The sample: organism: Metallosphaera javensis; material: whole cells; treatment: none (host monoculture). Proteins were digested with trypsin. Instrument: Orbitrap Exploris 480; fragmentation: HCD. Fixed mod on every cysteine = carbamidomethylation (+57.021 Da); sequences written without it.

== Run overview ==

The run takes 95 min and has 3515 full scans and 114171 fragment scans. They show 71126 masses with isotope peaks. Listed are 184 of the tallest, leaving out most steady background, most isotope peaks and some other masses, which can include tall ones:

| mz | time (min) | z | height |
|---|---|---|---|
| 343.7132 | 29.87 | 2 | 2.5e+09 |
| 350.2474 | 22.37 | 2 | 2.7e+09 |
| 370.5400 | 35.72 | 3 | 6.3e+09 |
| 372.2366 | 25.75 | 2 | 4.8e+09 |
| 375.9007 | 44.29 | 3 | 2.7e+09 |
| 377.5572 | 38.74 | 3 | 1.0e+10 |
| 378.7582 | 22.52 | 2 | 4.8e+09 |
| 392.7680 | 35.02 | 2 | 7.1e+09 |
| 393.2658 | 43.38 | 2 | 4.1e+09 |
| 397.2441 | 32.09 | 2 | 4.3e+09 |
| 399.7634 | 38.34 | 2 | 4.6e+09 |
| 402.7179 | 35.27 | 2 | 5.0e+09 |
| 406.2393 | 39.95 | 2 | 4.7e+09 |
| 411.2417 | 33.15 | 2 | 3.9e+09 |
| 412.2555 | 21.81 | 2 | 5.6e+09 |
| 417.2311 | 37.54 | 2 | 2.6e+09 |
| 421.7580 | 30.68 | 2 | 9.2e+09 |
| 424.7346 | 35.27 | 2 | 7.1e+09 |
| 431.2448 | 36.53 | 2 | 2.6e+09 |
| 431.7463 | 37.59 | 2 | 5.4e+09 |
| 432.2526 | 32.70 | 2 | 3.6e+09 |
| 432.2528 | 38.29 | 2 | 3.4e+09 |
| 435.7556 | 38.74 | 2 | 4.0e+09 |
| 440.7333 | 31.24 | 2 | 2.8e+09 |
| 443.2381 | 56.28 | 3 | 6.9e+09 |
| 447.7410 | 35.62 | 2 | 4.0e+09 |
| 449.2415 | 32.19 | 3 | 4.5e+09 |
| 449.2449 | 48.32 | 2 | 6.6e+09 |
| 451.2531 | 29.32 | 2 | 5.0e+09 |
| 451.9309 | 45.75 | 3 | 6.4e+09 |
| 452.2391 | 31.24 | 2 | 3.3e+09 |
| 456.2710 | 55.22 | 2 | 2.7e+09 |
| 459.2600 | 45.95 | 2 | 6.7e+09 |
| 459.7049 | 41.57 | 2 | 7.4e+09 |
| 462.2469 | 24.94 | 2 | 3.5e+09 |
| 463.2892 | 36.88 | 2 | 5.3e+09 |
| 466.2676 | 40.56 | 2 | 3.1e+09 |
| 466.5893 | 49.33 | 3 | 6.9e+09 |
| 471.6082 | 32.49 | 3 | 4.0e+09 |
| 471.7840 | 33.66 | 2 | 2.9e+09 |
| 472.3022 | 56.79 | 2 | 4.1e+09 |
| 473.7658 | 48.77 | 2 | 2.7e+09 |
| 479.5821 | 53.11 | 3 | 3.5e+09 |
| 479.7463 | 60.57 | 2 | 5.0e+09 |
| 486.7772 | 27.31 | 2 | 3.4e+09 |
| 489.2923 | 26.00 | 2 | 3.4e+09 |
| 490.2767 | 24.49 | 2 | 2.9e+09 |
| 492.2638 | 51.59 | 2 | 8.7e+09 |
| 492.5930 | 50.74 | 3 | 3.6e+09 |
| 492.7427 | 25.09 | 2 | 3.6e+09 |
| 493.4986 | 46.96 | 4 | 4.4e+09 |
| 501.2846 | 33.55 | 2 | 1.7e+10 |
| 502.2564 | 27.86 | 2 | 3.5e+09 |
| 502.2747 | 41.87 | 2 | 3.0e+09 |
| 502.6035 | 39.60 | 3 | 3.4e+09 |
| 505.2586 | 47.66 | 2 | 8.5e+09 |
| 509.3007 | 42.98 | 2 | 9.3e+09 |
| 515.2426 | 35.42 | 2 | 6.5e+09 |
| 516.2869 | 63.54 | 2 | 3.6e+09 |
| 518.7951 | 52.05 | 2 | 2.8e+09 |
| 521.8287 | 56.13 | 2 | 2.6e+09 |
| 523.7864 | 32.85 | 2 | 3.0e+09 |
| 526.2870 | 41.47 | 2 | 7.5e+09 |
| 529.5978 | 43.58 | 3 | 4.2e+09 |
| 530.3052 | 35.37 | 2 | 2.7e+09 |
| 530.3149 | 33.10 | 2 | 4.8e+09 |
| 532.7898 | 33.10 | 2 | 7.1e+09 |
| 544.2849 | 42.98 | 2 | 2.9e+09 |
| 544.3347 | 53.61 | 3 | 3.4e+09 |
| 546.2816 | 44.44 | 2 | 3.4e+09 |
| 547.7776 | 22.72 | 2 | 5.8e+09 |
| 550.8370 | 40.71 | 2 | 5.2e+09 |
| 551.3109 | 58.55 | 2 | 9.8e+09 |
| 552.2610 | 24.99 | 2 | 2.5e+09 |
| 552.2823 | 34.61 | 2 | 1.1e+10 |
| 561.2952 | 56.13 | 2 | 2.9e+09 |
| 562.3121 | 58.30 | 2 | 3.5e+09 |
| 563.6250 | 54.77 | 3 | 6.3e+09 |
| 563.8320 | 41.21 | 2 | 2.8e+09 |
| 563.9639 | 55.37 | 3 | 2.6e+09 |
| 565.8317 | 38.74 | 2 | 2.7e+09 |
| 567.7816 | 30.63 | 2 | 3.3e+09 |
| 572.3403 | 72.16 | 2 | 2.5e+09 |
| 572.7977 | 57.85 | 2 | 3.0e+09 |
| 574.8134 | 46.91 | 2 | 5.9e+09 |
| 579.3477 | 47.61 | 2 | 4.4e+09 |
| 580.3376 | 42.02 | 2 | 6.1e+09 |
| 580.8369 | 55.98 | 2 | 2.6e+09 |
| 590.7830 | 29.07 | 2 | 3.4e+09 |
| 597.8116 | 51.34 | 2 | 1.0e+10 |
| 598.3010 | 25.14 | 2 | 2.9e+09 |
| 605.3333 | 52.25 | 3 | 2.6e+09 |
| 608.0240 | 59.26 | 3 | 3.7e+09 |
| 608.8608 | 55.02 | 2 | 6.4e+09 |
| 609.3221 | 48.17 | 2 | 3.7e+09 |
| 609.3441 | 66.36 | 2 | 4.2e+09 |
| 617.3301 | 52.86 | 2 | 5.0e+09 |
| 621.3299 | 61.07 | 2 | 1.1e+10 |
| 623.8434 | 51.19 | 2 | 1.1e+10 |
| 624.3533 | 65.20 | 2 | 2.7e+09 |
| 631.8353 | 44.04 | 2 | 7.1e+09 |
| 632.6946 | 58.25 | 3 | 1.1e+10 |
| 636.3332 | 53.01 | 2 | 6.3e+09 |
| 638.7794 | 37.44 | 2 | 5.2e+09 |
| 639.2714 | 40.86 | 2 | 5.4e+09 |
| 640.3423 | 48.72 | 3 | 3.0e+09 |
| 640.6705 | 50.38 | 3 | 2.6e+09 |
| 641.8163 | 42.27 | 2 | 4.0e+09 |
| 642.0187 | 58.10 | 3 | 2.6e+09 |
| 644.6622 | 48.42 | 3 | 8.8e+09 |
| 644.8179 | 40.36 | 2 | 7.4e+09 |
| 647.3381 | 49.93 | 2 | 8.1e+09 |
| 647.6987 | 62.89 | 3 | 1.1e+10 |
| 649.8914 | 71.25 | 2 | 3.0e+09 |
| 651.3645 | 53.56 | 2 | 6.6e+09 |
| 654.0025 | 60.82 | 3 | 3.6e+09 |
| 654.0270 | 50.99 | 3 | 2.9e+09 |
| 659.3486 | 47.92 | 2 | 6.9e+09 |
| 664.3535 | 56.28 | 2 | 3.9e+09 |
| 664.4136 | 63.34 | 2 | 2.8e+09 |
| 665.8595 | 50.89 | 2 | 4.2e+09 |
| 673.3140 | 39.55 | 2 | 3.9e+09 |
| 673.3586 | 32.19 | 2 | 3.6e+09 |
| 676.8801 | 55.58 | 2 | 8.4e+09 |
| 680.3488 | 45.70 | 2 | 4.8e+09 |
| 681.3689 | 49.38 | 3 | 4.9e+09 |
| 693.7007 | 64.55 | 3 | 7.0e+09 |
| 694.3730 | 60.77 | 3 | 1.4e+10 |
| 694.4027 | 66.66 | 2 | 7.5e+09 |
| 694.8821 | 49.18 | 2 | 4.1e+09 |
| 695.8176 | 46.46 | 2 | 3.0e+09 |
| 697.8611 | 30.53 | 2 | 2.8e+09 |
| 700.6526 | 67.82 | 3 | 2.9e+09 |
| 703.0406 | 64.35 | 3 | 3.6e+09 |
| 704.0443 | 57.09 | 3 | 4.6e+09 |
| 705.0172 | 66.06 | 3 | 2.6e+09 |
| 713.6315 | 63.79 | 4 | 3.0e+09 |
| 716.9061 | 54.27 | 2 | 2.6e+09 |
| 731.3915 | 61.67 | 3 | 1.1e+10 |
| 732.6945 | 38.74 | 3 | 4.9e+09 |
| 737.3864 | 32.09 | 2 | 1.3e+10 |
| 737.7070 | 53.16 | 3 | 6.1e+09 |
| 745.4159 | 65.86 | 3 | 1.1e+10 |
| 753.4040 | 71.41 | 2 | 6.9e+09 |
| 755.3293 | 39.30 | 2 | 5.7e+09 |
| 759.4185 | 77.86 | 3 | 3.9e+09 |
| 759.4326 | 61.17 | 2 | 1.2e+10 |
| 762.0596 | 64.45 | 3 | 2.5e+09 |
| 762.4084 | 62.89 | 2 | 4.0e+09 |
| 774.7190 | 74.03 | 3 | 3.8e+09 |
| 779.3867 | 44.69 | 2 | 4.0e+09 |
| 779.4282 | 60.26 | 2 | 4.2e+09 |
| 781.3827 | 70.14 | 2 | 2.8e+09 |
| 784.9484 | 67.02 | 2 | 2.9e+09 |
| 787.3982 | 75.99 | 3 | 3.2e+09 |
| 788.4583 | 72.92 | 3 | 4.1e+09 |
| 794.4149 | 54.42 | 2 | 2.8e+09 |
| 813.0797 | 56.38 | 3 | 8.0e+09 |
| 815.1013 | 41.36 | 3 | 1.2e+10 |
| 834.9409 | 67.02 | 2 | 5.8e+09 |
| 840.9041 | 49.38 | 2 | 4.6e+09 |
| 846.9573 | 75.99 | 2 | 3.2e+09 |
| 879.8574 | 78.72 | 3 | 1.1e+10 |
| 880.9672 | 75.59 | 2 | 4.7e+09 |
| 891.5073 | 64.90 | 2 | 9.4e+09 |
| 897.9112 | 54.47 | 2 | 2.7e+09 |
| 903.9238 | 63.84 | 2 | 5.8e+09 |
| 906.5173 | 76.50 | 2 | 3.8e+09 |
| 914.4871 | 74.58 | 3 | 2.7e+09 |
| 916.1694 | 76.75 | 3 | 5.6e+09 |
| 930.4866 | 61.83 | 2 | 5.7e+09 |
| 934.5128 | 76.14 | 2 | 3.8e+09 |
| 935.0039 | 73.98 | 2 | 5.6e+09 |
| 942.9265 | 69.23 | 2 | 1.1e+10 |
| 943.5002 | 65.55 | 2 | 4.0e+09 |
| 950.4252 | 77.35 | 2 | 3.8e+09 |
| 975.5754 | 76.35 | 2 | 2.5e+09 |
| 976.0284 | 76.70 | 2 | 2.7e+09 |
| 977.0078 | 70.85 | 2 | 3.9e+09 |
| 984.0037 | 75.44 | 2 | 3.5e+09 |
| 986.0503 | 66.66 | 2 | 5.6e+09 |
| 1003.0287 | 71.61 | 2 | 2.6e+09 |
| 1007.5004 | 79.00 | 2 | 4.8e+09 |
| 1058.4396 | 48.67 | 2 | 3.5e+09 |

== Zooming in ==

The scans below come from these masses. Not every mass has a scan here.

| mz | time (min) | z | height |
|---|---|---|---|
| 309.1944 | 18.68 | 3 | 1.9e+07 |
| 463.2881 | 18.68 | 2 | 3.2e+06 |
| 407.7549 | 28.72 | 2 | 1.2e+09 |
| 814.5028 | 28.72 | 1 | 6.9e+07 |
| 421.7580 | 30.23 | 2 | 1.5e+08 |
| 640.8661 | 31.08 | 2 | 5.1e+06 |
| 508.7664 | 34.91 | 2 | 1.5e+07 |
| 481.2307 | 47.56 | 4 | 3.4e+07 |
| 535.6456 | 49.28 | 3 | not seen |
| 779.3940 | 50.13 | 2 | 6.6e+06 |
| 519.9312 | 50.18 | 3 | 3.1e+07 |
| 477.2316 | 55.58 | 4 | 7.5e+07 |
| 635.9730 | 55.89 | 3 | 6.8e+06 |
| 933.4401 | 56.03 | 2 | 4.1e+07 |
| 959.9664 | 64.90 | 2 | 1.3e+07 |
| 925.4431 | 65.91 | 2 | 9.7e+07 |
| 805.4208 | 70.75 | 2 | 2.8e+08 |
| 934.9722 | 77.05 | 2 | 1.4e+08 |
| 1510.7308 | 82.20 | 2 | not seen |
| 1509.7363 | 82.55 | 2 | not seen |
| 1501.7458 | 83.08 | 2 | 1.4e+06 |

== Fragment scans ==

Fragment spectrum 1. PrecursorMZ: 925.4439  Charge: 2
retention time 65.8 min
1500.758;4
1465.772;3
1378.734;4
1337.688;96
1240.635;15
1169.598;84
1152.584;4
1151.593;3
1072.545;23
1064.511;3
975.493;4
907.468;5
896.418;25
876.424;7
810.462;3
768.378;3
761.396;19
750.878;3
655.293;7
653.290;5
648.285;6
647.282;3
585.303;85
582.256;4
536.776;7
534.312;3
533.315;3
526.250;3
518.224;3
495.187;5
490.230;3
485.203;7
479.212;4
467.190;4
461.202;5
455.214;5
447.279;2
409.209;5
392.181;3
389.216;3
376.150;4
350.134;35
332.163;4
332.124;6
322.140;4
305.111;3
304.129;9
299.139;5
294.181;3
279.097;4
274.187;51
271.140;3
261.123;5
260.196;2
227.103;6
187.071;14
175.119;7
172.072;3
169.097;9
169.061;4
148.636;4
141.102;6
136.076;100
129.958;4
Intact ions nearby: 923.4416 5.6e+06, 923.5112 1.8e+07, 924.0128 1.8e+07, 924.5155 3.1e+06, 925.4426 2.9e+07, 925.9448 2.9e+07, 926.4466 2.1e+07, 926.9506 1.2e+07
Explained peaks: 175.119: y1 +R, 274.187: y2 +V, 389.216: y3 +D, 761.396: y6 +QLM, 876.424: y7 +D, 975.493: y8 +V, 1072.545: y9 +P, 536.776: y9^2, 1169.598: y10 +P, 585.303: y10^2, 1240.635: y11 +A, 1337.688: y12 +P, 1500.758: y13 +Y, 750.878: y13^2, 187.071: b2 +EG, 350.134: b3 +Y, 1151.593: y10-18, 169.061: b2-18, 332.124: b3-18, 495.187: b4-18, 322.140: a3, 141.102: internal PA-28, 169.097: internal PA, 261.123: internal YP, 294.181: internal PPV, 332.163: internal YPA, 409.209: internal PPVD, 136.076: immonium Y
Interpretation: EGYYPAPPVDQLMDVR
Est. probability: 99%

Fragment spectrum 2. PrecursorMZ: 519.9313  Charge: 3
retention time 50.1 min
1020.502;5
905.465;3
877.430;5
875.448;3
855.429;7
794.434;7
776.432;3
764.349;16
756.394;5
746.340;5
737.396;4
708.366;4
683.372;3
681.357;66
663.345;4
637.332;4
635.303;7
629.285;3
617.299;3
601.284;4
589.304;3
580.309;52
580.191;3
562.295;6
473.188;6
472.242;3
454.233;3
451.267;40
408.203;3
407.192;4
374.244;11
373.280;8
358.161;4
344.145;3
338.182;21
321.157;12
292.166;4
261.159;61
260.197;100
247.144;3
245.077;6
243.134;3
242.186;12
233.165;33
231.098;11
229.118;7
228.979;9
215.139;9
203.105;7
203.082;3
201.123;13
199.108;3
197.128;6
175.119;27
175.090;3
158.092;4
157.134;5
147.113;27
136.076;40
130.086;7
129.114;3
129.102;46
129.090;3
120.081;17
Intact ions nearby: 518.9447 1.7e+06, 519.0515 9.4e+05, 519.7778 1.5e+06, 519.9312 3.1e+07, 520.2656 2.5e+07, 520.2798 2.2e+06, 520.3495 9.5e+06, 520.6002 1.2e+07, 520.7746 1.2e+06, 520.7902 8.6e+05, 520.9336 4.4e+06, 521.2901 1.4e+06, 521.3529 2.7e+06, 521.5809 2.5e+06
Explained peaks: 175.119: y1 +R, 338.182: y2 +Y, 451.267: y3 +I, 580.309: y4 +E, 681.357: y5 +T, 794.434: y6 +L, 292.166: b2 +YK, 407.192: b3 +D, 635.303: b5 +LD, 764.349: b6 +E, 877.430: b7 +L, 158.092: y1-17, 321.157: y2-17, 562.295: y4-18, 663.345: y5-18, 776.432: y6-18, 905.465: y7-18, 1020.502: y8-18, 617.299: b5-18, 746.340: b6-18, 197.128: internal LT-18, 201.123: internal DL-28, 203.105: internal TE-28, 215.139: internal LT, 229.118: internal DL, 231.098: internal TE, 243.134: internal EL, 245.077: internal DE, 344.145: internal DLD, 358.161: internal LDE, 472.242: internal KDLD, 473.188: internal DLDE, 129.114: immonium R, 136.076: immonium Y
Interpretation: YKDLDELTEIYR
Est. probability: 98%

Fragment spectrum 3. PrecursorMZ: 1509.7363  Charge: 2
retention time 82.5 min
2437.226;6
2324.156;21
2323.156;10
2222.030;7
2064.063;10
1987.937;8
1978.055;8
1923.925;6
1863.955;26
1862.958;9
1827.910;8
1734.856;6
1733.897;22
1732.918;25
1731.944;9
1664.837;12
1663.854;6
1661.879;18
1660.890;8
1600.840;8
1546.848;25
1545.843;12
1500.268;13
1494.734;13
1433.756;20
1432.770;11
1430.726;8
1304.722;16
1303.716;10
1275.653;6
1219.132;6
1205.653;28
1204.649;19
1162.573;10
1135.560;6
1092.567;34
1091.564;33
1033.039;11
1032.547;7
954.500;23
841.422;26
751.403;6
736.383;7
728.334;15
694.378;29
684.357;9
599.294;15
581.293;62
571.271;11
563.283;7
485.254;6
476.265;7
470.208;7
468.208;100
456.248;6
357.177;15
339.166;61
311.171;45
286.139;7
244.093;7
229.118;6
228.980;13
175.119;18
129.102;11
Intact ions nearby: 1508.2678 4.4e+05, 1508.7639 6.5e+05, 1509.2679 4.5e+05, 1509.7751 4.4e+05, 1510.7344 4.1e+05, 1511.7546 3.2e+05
Explained peaks: 175.119: y1 +R, 476.265: y4 +GLM, 736.383: y6 +LM(+15.99), 1494.734: y13, 1664.837: y15 +GL, 1827.910: y16 +Y, 1987.937: y17 +C, 2222.030: y19 +SF, 244.093: b3 +DAG, 357.177: b4 +L, 456.248: b5 +V, 571.271: b6 +D, 684.357: b7 +I, 1430.726: y13-64, 1600.840: y15-64, 1923.925: y17-64, 339.166: b4-18
Interpretation: DAGLVDILSFCYGLSETDVQVLM(+15.99)GLMR
Est. probability: 98%

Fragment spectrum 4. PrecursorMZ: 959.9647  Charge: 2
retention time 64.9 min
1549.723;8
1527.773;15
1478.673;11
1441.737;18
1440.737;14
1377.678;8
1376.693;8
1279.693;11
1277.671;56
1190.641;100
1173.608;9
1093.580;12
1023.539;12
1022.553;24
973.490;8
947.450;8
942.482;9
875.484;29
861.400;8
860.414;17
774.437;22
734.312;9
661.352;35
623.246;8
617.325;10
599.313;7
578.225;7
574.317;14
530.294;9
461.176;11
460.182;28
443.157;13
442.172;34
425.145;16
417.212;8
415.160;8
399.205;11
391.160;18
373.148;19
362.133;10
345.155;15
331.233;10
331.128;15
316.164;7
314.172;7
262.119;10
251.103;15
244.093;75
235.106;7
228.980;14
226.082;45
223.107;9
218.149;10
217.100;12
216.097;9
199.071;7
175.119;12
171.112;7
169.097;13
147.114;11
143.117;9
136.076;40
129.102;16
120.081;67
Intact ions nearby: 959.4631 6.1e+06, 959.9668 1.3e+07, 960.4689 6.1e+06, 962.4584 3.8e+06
Explained peaks: 147.114: y1 +K, 218.149: y2 +A, 331.233: y3 +L, 574.317: y5 +NE, 661.352: y6 +S, 774.437: y7 +L, 875.484: y8 +T, 1022.553: y9 +F, 1093.580: y10 +A, 1190.641: y11 +P, 1277.671: y12 +S, 1440.737: y13 +Y, 1527.773: y14 +S, 244.093: b2 +EN, 391.160: b3 +F, 129.102: y1-18, 1173.608: y11-17, 226.082: b2-18, 373.148: b3-18, 460.182: b4-18, 623.246: b5-18, 216.097: a2, 169.097: internal PA, 223.107: internal SY-28, 235.106: internal FS, 251.103: internal SY, 262.119: internal NF, 314.172: internal ELA, 316.164: internal PAF, 417.212: internal PAFT, 530.294: internal PAFTL, 617.325: internal PAFTLS, 120.081: immonium F, 136.076: immonium Y, 1441.737: y13+i
Interpretation: ENFSYSPAFTLSNELAK as its M+1 isotope
Est. probability: 99%

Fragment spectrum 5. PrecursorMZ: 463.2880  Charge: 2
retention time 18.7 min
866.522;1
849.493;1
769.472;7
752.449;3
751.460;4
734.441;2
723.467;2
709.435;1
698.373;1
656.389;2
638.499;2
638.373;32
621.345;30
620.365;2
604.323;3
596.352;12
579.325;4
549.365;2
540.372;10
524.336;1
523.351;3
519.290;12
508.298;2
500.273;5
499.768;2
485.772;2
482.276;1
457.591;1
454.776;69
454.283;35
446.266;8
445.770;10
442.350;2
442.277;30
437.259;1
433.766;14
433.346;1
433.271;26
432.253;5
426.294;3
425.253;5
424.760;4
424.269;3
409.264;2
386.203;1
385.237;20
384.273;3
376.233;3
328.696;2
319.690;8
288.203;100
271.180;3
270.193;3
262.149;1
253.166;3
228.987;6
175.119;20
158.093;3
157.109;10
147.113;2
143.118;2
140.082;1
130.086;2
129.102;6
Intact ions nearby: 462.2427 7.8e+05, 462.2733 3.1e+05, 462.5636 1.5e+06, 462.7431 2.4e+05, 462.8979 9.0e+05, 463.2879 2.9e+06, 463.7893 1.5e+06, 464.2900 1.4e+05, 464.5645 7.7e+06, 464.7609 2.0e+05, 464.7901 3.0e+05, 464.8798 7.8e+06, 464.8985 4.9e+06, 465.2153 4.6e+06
Explained peaks: 175.119: y1 +R, 288.203: y2 +L, 656.389: y5 +RPD, 328.696: y5^2, 769.472: y6 +L, 385.237: y6^2, 270.193: b2 +RL, 426.294: b3 +R, 523.351: b4 +P, 638.373: b5 +D, 319.690: b5^2, 751.460: b6 +L, 376.233: b6^2, 157.109: y1-18, 158.093: y1-17, 271.180: y2-17, 386.203: y3-17, 482.276: y4-18, 752.449: y6-17, 253.166: b2-17, 409.264: b3-17, 620.365: b5-18, 621.345: b5-17, 723.467: a6, 454.283: p-18^2, 454.776: p-17^2
Interpretation: RLRPDLR
Est. probability: 99%

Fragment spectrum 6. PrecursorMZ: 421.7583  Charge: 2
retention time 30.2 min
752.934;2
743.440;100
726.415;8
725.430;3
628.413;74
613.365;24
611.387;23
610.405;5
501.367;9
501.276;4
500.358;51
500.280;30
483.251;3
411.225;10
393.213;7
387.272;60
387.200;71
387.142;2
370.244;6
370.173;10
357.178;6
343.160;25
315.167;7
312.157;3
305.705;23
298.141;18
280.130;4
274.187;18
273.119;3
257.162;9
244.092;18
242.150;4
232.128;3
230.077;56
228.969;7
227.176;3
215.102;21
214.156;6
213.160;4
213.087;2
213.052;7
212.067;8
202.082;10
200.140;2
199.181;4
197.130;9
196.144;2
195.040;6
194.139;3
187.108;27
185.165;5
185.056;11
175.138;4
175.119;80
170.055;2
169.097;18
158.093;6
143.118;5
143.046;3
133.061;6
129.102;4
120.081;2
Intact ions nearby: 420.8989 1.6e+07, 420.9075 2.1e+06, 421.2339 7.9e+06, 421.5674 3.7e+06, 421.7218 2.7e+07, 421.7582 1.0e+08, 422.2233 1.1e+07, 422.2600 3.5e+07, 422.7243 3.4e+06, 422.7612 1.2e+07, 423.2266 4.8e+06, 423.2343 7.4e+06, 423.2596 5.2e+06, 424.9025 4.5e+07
Explained peaks: 175.119: y1 +R, 387.272: y3 +VI, 500.358: y4 +I, 628.413: y5 +Q, 743.440: y6 +D, 215.102: b2 +VD, 343.160: b3 +Q, 158.093: y1-17, 370.244: y3-17, 611.387: y5-17, 725.430: y6-18, 726.415: y6-17, 187.108: a2, 315.167: a3, 185.165: internal IV-28, 213.160: internal IV, 214.156: internal QI-28, 242.150: internal QI, 244.092: internal DQ, 357.178: internal DQI
Interpretation: VDQIVIR
Est. probability: 75%
Could also be: VDQIIVR (10%)

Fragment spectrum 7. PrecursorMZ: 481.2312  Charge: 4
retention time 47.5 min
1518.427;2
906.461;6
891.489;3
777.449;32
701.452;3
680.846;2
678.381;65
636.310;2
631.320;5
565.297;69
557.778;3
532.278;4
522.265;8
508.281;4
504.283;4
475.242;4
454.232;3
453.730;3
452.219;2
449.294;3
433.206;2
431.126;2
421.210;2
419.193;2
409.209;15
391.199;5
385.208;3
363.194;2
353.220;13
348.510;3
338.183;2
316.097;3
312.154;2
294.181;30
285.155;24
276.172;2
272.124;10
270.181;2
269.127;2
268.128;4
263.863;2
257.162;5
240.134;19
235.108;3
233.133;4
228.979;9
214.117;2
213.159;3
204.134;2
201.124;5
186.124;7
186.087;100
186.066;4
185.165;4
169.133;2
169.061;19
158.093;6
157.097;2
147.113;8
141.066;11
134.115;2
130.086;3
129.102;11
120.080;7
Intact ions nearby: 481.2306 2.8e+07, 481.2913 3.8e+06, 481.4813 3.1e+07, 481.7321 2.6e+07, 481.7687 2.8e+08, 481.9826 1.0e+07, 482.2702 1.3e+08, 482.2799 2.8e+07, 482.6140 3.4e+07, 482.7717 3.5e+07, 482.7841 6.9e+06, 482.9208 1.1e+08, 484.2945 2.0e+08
Explained peaks: 338.183: y2 +YR, 475.242: y3 +H, 906.461: y7, 453.730: y7^2, 522.265: y8^2 +H, 348.510: y8^3, 557.778: y9^2 +A, 631.320: y10^2 +F, 421.210: y10^3, 680.846: y11^2 +V, 454.232: y11^3, 158.093: y1-17, 169.061: b2-18, 316.097: b3-18, 431.126: b4-18, 120.080: immonium F
Interpretation: EGM(+15.99)DLVFAHGFNIHYR
Est. probability: 90%

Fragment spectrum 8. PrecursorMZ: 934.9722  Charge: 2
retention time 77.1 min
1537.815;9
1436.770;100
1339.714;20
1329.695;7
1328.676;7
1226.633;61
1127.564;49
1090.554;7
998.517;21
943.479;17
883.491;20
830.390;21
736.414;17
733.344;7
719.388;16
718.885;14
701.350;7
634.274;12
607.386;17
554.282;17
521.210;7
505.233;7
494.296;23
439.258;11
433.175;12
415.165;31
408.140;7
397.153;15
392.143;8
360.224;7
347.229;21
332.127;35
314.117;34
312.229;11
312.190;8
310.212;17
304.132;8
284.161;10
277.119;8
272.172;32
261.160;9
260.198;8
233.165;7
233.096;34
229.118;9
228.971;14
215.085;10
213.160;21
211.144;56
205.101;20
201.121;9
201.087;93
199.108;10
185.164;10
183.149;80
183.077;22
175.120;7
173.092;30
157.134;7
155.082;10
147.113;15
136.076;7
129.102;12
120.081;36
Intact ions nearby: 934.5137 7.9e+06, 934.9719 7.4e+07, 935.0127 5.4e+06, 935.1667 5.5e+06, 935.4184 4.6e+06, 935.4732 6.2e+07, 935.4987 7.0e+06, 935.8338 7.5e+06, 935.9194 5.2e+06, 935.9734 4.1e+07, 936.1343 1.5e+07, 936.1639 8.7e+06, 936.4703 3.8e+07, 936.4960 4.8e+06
Explained peaks: 147.113: y1 +K, 260.198: y2 +L, 347.229: y3 +S, 494.296: y4 +F, 607.386: y5 +L, 736.414: y6 +E, 883.491: y7 +F, 998.517: y8 +D, 1127.564: y9 +E, 1226.633: y10 +V, 1339.714: y11 +I, 1436.770: y12 +P, 718.885: y12^2, 1537.815: y13 +T, 201.087: b2 +EA, 332.127: b3 +M, 433.175: b4 +T, 129.102: y1-18, 719.388: y6-17, 183.077: b2-18, 314.117: b3-18, 415.165: b4-18, 173.092: a2, 304.132: a3, 183.149: internal PI-28, 185.164: internal IV-28, 199.108: internal TP, 205.101: internal MT-28, 211.144: internal PI, 213.160: internal IV, 215.085: internal MT-18, 229.118: internal VE, 233.096: internal MT, 233.165: internal LF-28, 261.160: internal LF, 277.119: internal FE, 310.212: internal PIV, 312.190: internal TPI, 392.143: internal EDF, 439.258: internal PIVE, 505.233: internal DFEL, 554.282: internal PIVED, 701.350: internal PIVEDF, 120.081: immonium F
Interpretation: EAMTPIVEDFELFSLK
Est. probability: 99%

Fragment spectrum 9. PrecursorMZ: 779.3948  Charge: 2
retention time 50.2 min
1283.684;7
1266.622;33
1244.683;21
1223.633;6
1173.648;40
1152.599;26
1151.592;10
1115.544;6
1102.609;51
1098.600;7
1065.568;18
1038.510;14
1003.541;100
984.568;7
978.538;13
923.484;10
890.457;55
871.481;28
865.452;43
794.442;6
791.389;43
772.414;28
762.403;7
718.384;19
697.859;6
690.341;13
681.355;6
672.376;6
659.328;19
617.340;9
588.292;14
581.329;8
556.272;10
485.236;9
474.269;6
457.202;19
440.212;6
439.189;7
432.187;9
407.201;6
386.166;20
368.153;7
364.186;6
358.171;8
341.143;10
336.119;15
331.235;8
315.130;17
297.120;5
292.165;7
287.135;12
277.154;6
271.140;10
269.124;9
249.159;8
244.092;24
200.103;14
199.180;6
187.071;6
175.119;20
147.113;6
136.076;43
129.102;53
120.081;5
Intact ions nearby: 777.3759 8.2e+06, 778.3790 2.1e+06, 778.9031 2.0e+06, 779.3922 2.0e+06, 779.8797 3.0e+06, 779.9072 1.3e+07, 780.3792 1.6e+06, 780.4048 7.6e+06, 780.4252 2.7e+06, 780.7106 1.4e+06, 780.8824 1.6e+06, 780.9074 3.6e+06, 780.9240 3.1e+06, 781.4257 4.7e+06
The same neutral mass as scan 2, in a different charge state and at about the same time. Shared peaks include that scan's b2, y1, y5 and y6.
Explained peaks: 175.119: y1 +R, 681.355: y5, 794.442: y6 +L, 923.484: y7 +E, 1038.510: y8 +D, 1151.592: y9 +L, 1266.622: y10 +D, 697.859: y11^2 +K, 292.165: b2 +YK, 136.076: immonium Y
Interpretation: YKDLDELTEIYR
Est. probability: 99%

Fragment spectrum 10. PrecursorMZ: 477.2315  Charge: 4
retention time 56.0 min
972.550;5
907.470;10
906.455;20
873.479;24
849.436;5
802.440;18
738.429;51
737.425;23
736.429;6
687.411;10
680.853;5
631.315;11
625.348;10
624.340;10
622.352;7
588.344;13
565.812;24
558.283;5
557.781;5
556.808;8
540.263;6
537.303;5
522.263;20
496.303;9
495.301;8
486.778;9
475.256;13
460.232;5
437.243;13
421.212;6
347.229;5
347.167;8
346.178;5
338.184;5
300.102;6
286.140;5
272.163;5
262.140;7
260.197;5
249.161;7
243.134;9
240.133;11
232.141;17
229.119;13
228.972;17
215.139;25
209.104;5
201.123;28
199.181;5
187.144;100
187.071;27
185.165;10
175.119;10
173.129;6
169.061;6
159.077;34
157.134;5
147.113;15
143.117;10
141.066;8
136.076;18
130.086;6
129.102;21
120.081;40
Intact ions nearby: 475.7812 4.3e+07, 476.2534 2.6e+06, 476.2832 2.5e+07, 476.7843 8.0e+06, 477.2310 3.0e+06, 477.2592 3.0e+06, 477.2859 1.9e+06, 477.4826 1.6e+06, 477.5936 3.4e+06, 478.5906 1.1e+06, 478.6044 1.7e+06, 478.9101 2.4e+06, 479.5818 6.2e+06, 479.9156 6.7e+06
Against scan 7, the neutral mass is about 16.00 Da lighter. The peaks in common include scan 7's y2, y7, y8^2, y9^2, y10^2, y10^3 and y11^2.
Explained peaks: 175.119: y1 +R, 338.184: y2 +Y, 849.436: y6, 906.455: y7 +G, 522.263: y8^2 +H, 557.781: y9^2 +A, 631.315: y10^2 +F, 421.212: y10^3, 680.853: y11^2 +V, 187.071: b2 +EG, 169.061: b2-18, 300.102: b3-18, 159.077: a2, 475.256: internal DLVF, 120.081: immonium F, 136.076: immonium Y, 558.283: y9^2+i
Interpretation: EGMDLVFAHGFNIHYR
Est. probability: 99%
Likely co-fragmented peptide: DALGTVADVIKDGR, 3+, precursor 477.26. Ions: 232.141: y2, 347.167: y3, 588.344: y5, 687.411: y6, 802.440: y7, 873.479: y8, 972.550: y9

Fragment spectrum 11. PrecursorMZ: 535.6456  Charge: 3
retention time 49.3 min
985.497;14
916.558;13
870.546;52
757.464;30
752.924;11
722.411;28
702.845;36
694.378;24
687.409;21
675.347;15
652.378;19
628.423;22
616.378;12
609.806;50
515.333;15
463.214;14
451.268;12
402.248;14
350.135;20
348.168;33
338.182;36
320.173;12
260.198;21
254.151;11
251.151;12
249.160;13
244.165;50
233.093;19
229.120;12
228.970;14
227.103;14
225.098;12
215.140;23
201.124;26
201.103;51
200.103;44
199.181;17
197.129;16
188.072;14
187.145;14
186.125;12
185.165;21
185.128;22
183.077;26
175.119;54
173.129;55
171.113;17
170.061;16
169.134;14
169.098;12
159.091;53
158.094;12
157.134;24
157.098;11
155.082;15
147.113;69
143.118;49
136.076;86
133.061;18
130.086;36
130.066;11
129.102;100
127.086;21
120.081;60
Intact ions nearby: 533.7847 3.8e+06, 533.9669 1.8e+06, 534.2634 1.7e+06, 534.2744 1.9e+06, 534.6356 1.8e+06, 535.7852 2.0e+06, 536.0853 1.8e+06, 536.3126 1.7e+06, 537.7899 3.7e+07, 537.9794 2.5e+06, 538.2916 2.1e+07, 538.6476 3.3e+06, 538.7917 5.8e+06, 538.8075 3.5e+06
Explained peaks: 175.119: y1 +R, 616.378: y6, 687.409: y7 +A, 916.558: y9 +TK, 515.333: y10^2 +L, 752.924: y15^2, 157.098: b2 +VG, 254.151: b3 +P, 158.094: y1-17, 129.102: a2, 136.076: immonium Y
Interpretation: VGPASYLTKASAGILR as its M+1 isotope
Est. probability: 85%

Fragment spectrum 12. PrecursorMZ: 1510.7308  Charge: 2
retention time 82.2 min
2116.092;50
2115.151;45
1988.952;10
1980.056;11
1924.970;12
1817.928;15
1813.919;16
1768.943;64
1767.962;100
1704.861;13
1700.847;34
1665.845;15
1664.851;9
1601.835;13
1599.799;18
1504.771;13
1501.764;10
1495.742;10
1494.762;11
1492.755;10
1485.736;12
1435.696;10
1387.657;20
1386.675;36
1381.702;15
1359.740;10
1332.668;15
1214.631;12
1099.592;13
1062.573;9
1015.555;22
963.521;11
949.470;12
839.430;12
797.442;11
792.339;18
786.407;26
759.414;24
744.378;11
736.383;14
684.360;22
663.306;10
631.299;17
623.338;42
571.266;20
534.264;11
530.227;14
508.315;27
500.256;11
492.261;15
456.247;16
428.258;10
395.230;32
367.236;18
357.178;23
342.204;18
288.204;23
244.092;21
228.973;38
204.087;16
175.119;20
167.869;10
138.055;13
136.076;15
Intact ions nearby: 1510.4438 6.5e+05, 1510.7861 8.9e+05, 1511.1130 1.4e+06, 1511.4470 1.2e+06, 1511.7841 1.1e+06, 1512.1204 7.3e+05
Explained peaks: 175.119: y1 +R, 492.261: y4 +GLM(+15.99), 736.383: y6 +LM, 963.521: y8 +QV, 1062.573: y9 +V, 1664.851: y15, 244.092: b3 +DAG, 357.178: b4 +L, 456.247: b5 +V, 571.266: b6 +D, 684.360: b7 +I, 797.442: b8 +L, 136.076: immonium Y, 1665.845: y15+i
Interpretation: DAGLVDILSFCYGLSETDVQVLMGLM(+15.99)R as its M+2 isotope
Est. probability: 85%

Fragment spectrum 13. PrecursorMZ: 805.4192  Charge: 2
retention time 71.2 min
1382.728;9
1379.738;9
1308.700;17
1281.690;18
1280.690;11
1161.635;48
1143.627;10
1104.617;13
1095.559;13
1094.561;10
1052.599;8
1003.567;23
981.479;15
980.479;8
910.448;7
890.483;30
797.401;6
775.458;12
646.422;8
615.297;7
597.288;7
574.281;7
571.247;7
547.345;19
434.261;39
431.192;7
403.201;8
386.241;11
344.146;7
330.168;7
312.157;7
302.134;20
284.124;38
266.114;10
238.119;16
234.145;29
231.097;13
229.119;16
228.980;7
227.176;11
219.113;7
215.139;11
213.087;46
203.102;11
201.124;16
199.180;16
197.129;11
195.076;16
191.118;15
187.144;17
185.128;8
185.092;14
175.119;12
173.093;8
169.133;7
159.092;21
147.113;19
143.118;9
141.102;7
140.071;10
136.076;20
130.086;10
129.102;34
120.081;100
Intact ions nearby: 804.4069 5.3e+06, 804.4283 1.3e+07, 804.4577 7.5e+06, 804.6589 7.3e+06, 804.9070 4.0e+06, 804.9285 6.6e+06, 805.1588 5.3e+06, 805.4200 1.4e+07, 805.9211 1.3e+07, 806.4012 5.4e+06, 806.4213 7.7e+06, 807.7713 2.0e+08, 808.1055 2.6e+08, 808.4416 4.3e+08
Explained peaks: 147.113: y1 +K, 234.145: y2 +S, 434.261: y4 +SI, 547.345: y5 +I, 775.458: y7 +EV, 890.483: y8 +D, 1003.567: y9 +L, 1104.617: y10 +T, 1161.635: y11 +G, 1308.700: y12 +F, 1379.738: y13 +A, 231.097: b2 +ET, 302.134: b3 +A, 129.102: y1-18, 130.086: y1-17, 1143.627: y11-18, 213.087: b2-18, 284.124: b3-18, 431.192: b4-18, 203.102: a2, 173.093: internal TA, 187.144: internal TL-28, 191.118: internal AF-28, 197.129: internal TL-18, 201.124: internal IS, 215.139: internal TL, 219.113: internal AF, 229.119: internal LD, 312.157: internal TLD-18, 330.168: internal TLD, 344.146: internal DEV, 120.081: immonium F
Interpretation: ETAFGTLDEVISISK
Est. probability: 99%

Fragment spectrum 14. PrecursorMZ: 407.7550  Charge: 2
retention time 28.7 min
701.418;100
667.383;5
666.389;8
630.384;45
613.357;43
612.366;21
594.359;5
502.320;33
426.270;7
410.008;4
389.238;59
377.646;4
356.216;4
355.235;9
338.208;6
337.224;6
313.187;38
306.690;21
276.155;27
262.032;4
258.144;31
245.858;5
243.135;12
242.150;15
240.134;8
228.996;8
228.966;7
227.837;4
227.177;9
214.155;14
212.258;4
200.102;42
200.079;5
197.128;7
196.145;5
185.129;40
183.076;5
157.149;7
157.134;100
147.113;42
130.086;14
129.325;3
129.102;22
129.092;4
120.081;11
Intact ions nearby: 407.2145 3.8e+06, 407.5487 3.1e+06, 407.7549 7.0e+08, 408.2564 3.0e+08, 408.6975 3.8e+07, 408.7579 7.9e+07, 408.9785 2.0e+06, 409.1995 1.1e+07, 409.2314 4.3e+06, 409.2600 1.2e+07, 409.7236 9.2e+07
Explained peaks: 147.113: y1 +K, 276.155: y2 +E, 389.238: y3 +L, 502.320: y4 +I, 630.384: y5 +Q, 701.418: y6 +A, 185.129: b2 +LA, 313.187: b3 +Q, 426.270: b4 +I, 129.102: y1-18, 130.086: y1-17, 258.144: y2-18, 612.366: y5-18, 613.357: y5-17, 306.690: y5-18^2, 157.134: a2, 200.102: internal AQ, 214.155: internal QI-28, 227.177: internal IL, 242.150: internal QI, 243.135: internal LE, 338.208: internal ILE-18, 355.235: internal QIL, 356.216: internal ILE
Interpretation: LAQILEK
Est. probability: 99%

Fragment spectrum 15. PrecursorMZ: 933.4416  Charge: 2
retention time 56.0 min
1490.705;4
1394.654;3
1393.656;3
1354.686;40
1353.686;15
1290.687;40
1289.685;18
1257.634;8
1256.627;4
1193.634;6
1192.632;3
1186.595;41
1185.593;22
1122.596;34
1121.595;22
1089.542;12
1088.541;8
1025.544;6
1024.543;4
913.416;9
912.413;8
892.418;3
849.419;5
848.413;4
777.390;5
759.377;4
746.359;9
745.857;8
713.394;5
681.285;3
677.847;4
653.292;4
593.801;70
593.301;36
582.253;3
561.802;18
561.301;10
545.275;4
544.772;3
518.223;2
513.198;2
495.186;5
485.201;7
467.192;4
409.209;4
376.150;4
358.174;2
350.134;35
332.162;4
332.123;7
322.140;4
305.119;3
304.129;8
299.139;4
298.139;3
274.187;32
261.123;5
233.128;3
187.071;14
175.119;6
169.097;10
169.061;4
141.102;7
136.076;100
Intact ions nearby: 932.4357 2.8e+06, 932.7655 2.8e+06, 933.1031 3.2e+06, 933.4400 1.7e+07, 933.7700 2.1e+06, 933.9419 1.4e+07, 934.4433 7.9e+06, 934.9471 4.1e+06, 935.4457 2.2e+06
Relative to scan 1, the neutral mass is about 16.00 Da heavier. Shared peaks include that scan's b2, b3, y1 and y2. Shifted by that mass, divided by the ion's charge: that scan's y6 to 777.390, y7 to 892.418, y9 to 1088.541, y9^2 to 544.772, y10 to 1185.593.
Explained peaks: 175.119: y1 +R, 274.187: y2 +V, 777.390: y6, 892.418: y7 +D, 1088.541: y9 +PV, 544.772: y9^2, 1185.593: y10 +P, 593.301: y10^2, 1256.627: y11 +A, 1353.686: y12 +P, 187.071: b2 +EG, 350.134: b3 +Y, 513.198: b4 +Y, 681.285: b6 +PA, 713.394: y6-64, 759.377: y6-18, 1024.543: y9-64, 1121.595: y10-64, 561.301: y10-64^2, 1192.632: y11-64, 1289.685: y12-64, 169.061: b2-18, 332.123: b3-18, 495.186: b4-18, 322.140: a3, 485.201: a4, 653.292: a6, 332.162: internal YPA, 409.209: internal PPVD, 136.076: immonium Y
Interpretation: EGYYPAPPVDQLM(+15.99)DVR
Est. probability: 99%

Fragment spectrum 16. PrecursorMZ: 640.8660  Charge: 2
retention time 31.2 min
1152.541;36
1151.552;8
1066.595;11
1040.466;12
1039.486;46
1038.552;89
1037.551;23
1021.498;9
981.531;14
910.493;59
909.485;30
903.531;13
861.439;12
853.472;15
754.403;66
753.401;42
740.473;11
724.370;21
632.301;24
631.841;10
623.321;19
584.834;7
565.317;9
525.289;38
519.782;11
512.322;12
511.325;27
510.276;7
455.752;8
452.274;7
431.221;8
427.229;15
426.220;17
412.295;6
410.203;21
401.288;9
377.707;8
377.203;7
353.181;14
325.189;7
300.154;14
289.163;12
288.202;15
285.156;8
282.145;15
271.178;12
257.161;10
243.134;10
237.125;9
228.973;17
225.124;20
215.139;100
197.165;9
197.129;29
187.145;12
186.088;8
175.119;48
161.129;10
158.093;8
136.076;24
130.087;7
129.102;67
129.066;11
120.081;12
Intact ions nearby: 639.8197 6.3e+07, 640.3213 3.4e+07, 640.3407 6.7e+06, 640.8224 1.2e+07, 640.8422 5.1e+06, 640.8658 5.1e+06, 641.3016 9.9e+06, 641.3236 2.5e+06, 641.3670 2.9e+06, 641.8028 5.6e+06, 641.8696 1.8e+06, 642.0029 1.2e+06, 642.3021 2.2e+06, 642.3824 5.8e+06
Explained peaks: 511.325: y5, 740.473: y7 +TK, 903.531: y8 +Y, 452.274: y8^2, 1066.595: y9 +Y, 215.139: b2 +IT, 129.102: y1-18, 130.087: y1-17, 525.289: y9-17^2, 197.129: b2-18, 187.145: a2, 136.076: immonium Y
Interpretation: ITYYTKPPGLK
Est. probability: 70%

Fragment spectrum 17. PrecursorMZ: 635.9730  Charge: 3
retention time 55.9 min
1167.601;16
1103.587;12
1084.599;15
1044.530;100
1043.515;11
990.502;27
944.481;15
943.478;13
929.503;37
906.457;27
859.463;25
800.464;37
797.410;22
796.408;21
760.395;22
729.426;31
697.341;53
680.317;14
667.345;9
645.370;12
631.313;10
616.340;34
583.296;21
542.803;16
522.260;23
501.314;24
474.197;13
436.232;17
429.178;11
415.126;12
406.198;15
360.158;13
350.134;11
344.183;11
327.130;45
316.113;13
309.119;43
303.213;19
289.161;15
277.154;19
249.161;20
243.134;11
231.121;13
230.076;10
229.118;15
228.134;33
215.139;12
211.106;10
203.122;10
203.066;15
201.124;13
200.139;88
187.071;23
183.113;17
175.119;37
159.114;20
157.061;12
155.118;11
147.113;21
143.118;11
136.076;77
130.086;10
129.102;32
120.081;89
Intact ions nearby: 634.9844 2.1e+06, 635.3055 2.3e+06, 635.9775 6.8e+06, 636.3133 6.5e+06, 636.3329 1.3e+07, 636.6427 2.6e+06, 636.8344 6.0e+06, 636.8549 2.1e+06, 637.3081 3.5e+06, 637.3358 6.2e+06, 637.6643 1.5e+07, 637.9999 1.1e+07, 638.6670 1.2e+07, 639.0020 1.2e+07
The same neutral mass as scan 10, at another charge and at about the same time. Recurring here: that scan's b2, y1, y7, y8^2 and y10^2.
Explained peaks: 175.119: y1 +R, 906.457: y7, 1043.515: y8 +H, 522.260: y8^2, 631.313: y10^2 +FA, 187.071: b2 +EG, 415.126: b4-18, 360.158: internal MDL, 120.081: immonium F, 136.076: immonium Y
Interpretation: EGMDLVFAHGFNIHYR
Est. probability: 90%

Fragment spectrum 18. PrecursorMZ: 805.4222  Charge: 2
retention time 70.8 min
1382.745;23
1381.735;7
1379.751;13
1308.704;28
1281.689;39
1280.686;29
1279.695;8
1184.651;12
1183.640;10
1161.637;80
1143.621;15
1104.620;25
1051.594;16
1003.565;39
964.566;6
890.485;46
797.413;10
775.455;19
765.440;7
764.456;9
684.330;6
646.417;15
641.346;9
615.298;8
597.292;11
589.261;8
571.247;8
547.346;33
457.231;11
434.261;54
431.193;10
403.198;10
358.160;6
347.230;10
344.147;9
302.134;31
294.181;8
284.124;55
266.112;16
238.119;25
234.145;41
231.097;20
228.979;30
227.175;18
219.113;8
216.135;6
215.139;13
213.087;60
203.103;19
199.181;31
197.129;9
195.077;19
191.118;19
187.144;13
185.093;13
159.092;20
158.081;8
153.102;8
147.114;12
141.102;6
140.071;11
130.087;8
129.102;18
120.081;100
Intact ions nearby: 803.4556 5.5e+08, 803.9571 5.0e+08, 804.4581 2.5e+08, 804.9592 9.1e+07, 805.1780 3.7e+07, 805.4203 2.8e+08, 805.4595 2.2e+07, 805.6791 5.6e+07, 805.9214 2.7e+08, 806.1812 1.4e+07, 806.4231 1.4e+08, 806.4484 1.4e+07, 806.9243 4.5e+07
Same precursor as scan 13 and at about the same time. Recurring here: that scan's y5, y7, y8, y9, y10, y11, y12 and y13.
Explained peaks: 147.114: y1 +K, 234.145: y2 +S, 347.230: y3 +I, 434.261: y4 +S, 547.346: y5 +I, 646.417: y6 +V, 775.455: y7 +E, 890.485: y8 +D, 1003.565: y9 +L, 1104.620: y10 +T, 1161.637: y11 +G, 1308.704: y12 +F, 1379.751: y13 +A, 231.097: b2 +ET, 302.134: b3 +A, 129.102: y1-18, 130.087: y1-17, 216.135: y2-18, 1143.621: y11-18, 213.087: b2-18, 284.124: b3-18, 431.193: b4-18, 589.261: b6-18, 203.103: a2, 187.144: internal TL-28, 191.118: internal AF-28, 197.129: internal TL-18, 215.139: internal TL, 219.113: internal AF, 344.147: internal DEV, 358.160: internal LDE, 457.231: internal LDEV, 120.081: immonium F
Interpretation: ETAFGTLDEVISISK
Est. probability: 99%

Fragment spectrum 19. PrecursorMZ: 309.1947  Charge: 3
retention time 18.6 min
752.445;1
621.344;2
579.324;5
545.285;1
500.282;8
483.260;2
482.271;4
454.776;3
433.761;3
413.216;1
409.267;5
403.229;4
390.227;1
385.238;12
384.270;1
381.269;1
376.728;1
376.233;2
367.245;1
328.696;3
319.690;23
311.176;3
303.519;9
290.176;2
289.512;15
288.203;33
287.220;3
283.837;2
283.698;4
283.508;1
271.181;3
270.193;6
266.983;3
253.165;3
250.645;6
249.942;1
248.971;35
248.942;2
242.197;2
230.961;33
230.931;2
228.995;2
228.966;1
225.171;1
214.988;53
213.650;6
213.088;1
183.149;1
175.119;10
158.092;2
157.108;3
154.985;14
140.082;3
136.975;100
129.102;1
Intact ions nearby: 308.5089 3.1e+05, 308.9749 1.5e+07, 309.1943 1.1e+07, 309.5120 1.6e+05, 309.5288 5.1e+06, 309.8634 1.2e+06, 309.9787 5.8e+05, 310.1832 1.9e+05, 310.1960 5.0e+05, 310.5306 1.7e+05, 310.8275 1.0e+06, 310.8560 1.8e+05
The same neutral mass as scan 5, at another charge and at about the same time. Recurring here: scan 5's b2, b5^2, b6^2, y1, y2, y5^2 and y6^2.
Explained peaks: 175.119: y1 +R, 288.203: y2 +L, 403.229: y3 +D, 500.282: y4 +P, 250.645: y4^2, 328.696: y5^2 +R, 385.238: y6^2 +L, 270.193: b2 +RL, 213.650: b3^2 +R, 319.690: b5^2 +PD, 376.233: b6^2 +L, 157.108: y1-18, 158.092: y1-17, 482.271: y4-18, 483.260: y4-17, 752.445: y6-17, 376.728: y6-17^2, 253.165: b2-17, 409.267: b3-17, 621.344: b5-17, 311.176: b5-17^2, 242.197: a2, 303.519: p-17^3, 367.245: internal LRP
Interpretation: RLRPDLR
Est. probability: 99%

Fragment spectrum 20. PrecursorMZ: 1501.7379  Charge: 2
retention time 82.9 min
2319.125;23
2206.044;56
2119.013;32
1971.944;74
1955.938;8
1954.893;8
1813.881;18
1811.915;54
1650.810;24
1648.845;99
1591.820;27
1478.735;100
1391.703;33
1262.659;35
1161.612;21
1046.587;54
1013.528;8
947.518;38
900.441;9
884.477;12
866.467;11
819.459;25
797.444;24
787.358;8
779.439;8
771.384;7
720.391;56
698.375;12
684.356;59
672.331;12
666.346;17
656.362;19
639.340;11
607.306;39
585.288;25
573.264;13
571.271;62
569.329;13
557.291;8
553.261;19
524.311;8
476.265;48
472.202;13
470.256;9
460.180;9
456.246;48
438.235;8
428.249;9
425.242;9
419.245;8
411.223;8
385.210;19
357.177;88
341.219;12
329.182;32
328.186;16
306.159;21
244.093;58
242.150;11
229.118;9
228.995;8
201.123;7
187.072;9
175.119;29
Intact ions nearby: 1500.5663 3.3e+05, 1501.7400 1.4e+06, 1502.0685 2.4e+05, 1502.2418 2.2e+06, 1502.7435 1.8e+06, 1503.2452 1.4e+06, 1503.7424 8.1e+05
Compared with scan 3, this peptide measures about 16.00 Da lighter. The peaks in common include that scan's b3, b4, b5, b6, b7, y1 and y4. Shifted by that mass: scan 3's y6 to 720.391, y13 to 1478.735, y15 to 1648.845, y16 to 1811.915, y17 to 1971.944.
Explained peaks: 175.119: y1 +R, 306.159: y2 +M, 419.245: y3 +L, 476.265: y4 +G, 607.306: y5 +M, 720.391: y6 +L, 819.459: y7 +V, 947.518: y8 +Q, 1046.587: y9 +V, 1161.612: y10 +D, 1262.659: y11 +T, 1391.703: y12 +E, 1478.735: y13 +S, 1591.820: y14 +L, 1648.845: y15 +G, 1811.915: y16 +Y, 1971.944: y17 +C, 2119.013: y18 +F, 2206.044: y19 +S, 2319.125: y20 +L, 187.072: b2 +DA, 244.093: b3 +G, 357.177: b4 +L, 456.246: b5 +V, 571.271: b6 +D, 684.356: b7 +I, 797.444: b8 +L, 884.477: b9 +S, 1954.893: y17-17, 438.235: b5-18, 553.261: b6-18, 666.346: b7-18, 866.467: b9-18, 1013.528: b10-18, 329.182: a4, 428.249: a5, 656.362: a7, 201.123: internal LS, 229.118: internal DI, 242.150: internal AGL, 328.186: internal LVD, 341.219: internal QVL, 385.210: internal GLVD
Interpretation: DAGLVDILSFCYGLSETDVQVLMGLMR
Est. probability: 99%

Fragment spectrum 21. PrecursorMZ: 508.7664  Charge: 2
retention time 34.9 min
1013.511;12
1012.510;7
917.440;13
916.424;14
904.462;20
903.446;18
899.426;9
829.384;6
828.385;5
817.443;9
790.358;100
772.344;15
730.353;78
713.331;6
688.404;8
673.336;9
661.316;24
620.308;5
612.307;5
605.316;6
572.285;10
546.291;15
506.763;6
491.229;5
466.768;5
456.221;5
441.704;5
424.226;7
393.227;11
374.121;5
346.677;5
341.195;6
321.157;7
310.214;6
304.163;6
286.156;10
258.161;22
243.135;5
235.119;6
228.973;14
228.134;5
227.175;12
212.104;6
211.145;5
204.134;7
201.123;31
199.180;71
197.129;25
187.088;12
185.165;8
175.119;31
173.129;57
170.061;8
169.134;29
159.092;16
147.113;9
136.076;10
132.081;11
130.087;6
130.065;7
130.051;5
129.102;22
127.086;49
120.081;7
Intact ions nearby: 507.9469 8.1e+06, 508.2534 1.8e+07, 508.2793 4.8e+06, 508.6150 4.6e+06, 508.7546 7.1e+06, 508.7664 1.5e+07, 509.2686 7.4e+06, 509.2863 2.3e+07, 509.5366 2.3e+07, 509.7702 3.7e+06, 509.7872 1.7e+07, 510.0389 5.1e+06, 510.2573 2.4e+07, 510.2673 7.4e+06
Explained peaks: 175.119: y1 +R, 304.163: y2 +E, 546.291: y4 +EL, 661.316: y5 +D, 790.358: y6 +E, 903.446: y7 +I, 227.175: b2 +LI, 286.156: y2-18, 772.344: y6-18, 199.180: a2, 374.121: internal EDE
Interpretation: LIEDELER
Est. probability: 95%

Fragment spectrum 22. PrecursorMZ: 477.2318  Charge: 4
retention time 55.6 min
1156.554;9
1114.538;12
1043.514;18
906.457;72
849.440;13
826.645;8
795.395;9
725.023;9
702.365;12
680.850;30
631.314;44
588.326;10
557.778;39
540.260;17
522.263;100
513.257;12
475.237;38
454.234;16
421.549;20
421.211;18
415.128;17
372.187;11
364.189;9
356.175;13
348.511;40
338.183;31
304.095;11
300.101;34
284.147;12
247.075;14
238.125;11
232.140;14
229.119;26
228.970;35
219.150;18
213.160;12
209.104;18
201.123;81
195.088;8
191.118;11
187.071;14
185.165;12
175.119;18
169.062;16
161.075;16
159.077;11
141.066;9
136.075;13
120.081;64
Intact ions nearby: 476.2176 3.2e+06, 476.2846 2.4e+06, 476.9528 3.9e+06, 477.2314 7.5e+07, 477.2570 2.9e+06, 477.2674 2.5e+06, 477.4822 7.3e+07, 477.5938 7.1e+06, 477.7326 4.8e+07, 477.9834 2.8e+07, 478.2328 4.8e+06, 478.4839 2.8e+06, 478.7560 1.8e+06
Same neutral mass as scan 17, in a different charge state and at about the same time. Shared peaks include scan 17's b2, y1, y7, y8, y8^2 and y10^2.
Explained peaks: 175.119: y1 +R, 338.183: y2 +Y, 475.237: y3 +H, 238.125: y3^2, 588.326: y4 +I, 702.365: y5 +N, 849.440: y6 +F, 906.457: y7 +G, 1043.514: y8 +H, 522.263: y8^2, 348.511: y8^3, 1114.538: y9 +A, 557.778: y9^2, 372.187: y9^3, 631.314: y10^2 +F, 421.211: y10^3, 680.850: y11^2 +V, 454.234: y11^3, 187.071: b2 +EG, 169.062: b2-18, 300.101: b3-18, 415.128: b4-18, 159.077: a2, 185.165: internal LV-28, 195.088: internal HG, 201.123: internal DL-28, 209.104: internal AH, 213.160: internal LV, 229.119: internal DL, 247.075: internal MD, 304.095: internal GMD, 120.081: immonium F, 136.075: immonium Y, 421.549: y10^3+i
Interpretation: EGMDLVFAHGFNIHYR
Est. probability: 99%

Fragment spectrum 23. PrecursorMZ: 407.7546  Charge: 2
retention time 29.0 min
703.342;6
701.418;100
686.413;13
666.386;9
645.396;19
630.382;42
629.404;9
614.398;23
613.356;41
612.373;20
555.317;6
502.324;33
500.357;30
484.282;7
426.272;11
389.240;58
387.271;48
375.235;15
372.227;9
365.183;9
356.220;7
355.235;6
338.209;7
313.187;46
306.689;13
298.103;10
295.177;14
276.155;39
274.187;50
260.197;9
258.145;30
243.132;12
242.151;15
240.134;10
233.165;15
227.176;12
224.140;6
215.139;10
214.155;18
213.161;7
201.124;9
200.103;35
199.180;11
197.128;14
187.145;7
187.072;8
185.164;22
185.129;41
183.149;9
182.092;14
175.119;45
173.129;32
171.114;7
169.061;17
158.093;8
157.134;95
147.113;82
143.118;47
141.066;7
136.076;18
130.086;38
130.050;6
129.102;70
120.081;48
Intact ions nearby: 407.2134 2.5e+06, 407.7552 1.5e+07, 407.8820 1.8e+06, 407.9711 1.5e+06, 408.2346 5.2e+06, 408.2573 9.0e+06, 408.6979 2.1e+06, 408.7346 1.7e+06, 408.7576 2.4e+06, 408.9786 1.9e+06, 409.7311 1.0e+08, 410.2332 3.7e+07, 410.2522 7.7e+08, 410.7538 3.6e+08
The same precursor as scan 14 and at about the same time. Shared peaks include scan 14's b3, b4, y1, y2, y3, y4, y5 and y6.
Explained peaks: 147.113: y1 +K, 276.155: y2 +E, 389.240: y3 +L, 502.324: y4 +I, 630.382: y5 +Q, 701.418: y6 +A, 185.129: b2 +LA, 313.187: b3 +Q, 426.272: b4 +I, 129.102: y1-18, 130.086: y1-17, 258.145: y2-18, 612.373: y5-18, 613.356: y5-17, 306.689: y5-18^2, 295.177: b3-18, 157.134: a2, 199.180: internal IL-28, 200.103: internal AQ, 214.155: internal QI-28, 215.139: internal LE-28, 227.176: internal IL, 242.151: internal QI, 243.132: internal LE, 338.209: internal ILE-18, 355.235: internal QIL, 356.220: internal ILE
Interpretation: LAQILEK
Est. probability: 99%

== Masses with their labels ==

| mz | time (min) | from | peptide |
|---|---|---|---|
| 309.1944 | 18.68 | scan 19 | RLRPDLR |
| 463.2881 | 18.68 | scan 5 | RLRPDLR |
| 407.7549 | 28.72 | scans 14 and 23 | LAQILEK |
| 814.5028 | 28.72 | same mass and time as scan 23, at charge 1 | LAQILEK |
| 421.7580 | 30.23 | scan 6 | VDQIVIR (uncertain) |
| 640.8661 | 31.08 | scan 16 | ITYYTKPPGLK (uncertain) |
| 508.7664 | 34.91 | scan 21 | LIEDELER |
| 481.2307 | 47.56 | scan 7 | EGM(+15.99)DLVFAHGFNIHYR |
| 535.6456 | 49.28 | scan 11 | VGPASYLTKASAGILR as its M+1 isotope |
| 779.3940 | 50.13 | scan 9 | YKDLDELTEIYR |
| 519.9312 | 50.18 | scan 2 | YKDLDELTEIYR |
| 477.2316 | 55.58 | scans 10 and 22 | EGMDLVFAHGFNIHYR |
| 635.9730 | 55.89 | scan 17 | EGMDLVFAHGFNIHYR |
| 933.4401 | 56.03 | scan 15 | EGYYPAPPVDQLM(+15.99)DVR |
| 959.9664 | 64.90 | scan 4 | ENFSYSPAFTLSNELAK as its M+1 isotope |
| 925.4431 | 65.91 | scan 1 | EGYYPAPPVDQLMDVR |
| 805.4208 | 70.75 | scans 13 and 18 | ETAFGTLDEVISISK |
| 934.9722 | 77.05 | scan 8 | EAMTPIVEDFELFSLK |
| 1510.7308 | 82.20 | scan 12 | DAGLVDILSFCYGLSETDVQVLMGLM(+15.99)R as its M+2 isotope |
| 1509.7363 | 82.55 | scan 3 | DAGLVDILSFCYGLSETDVQVLM(+15.99)GLMR |
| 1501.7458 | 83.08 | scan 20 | DAGLVDILSFCYGLSETDVQVLMGLMR |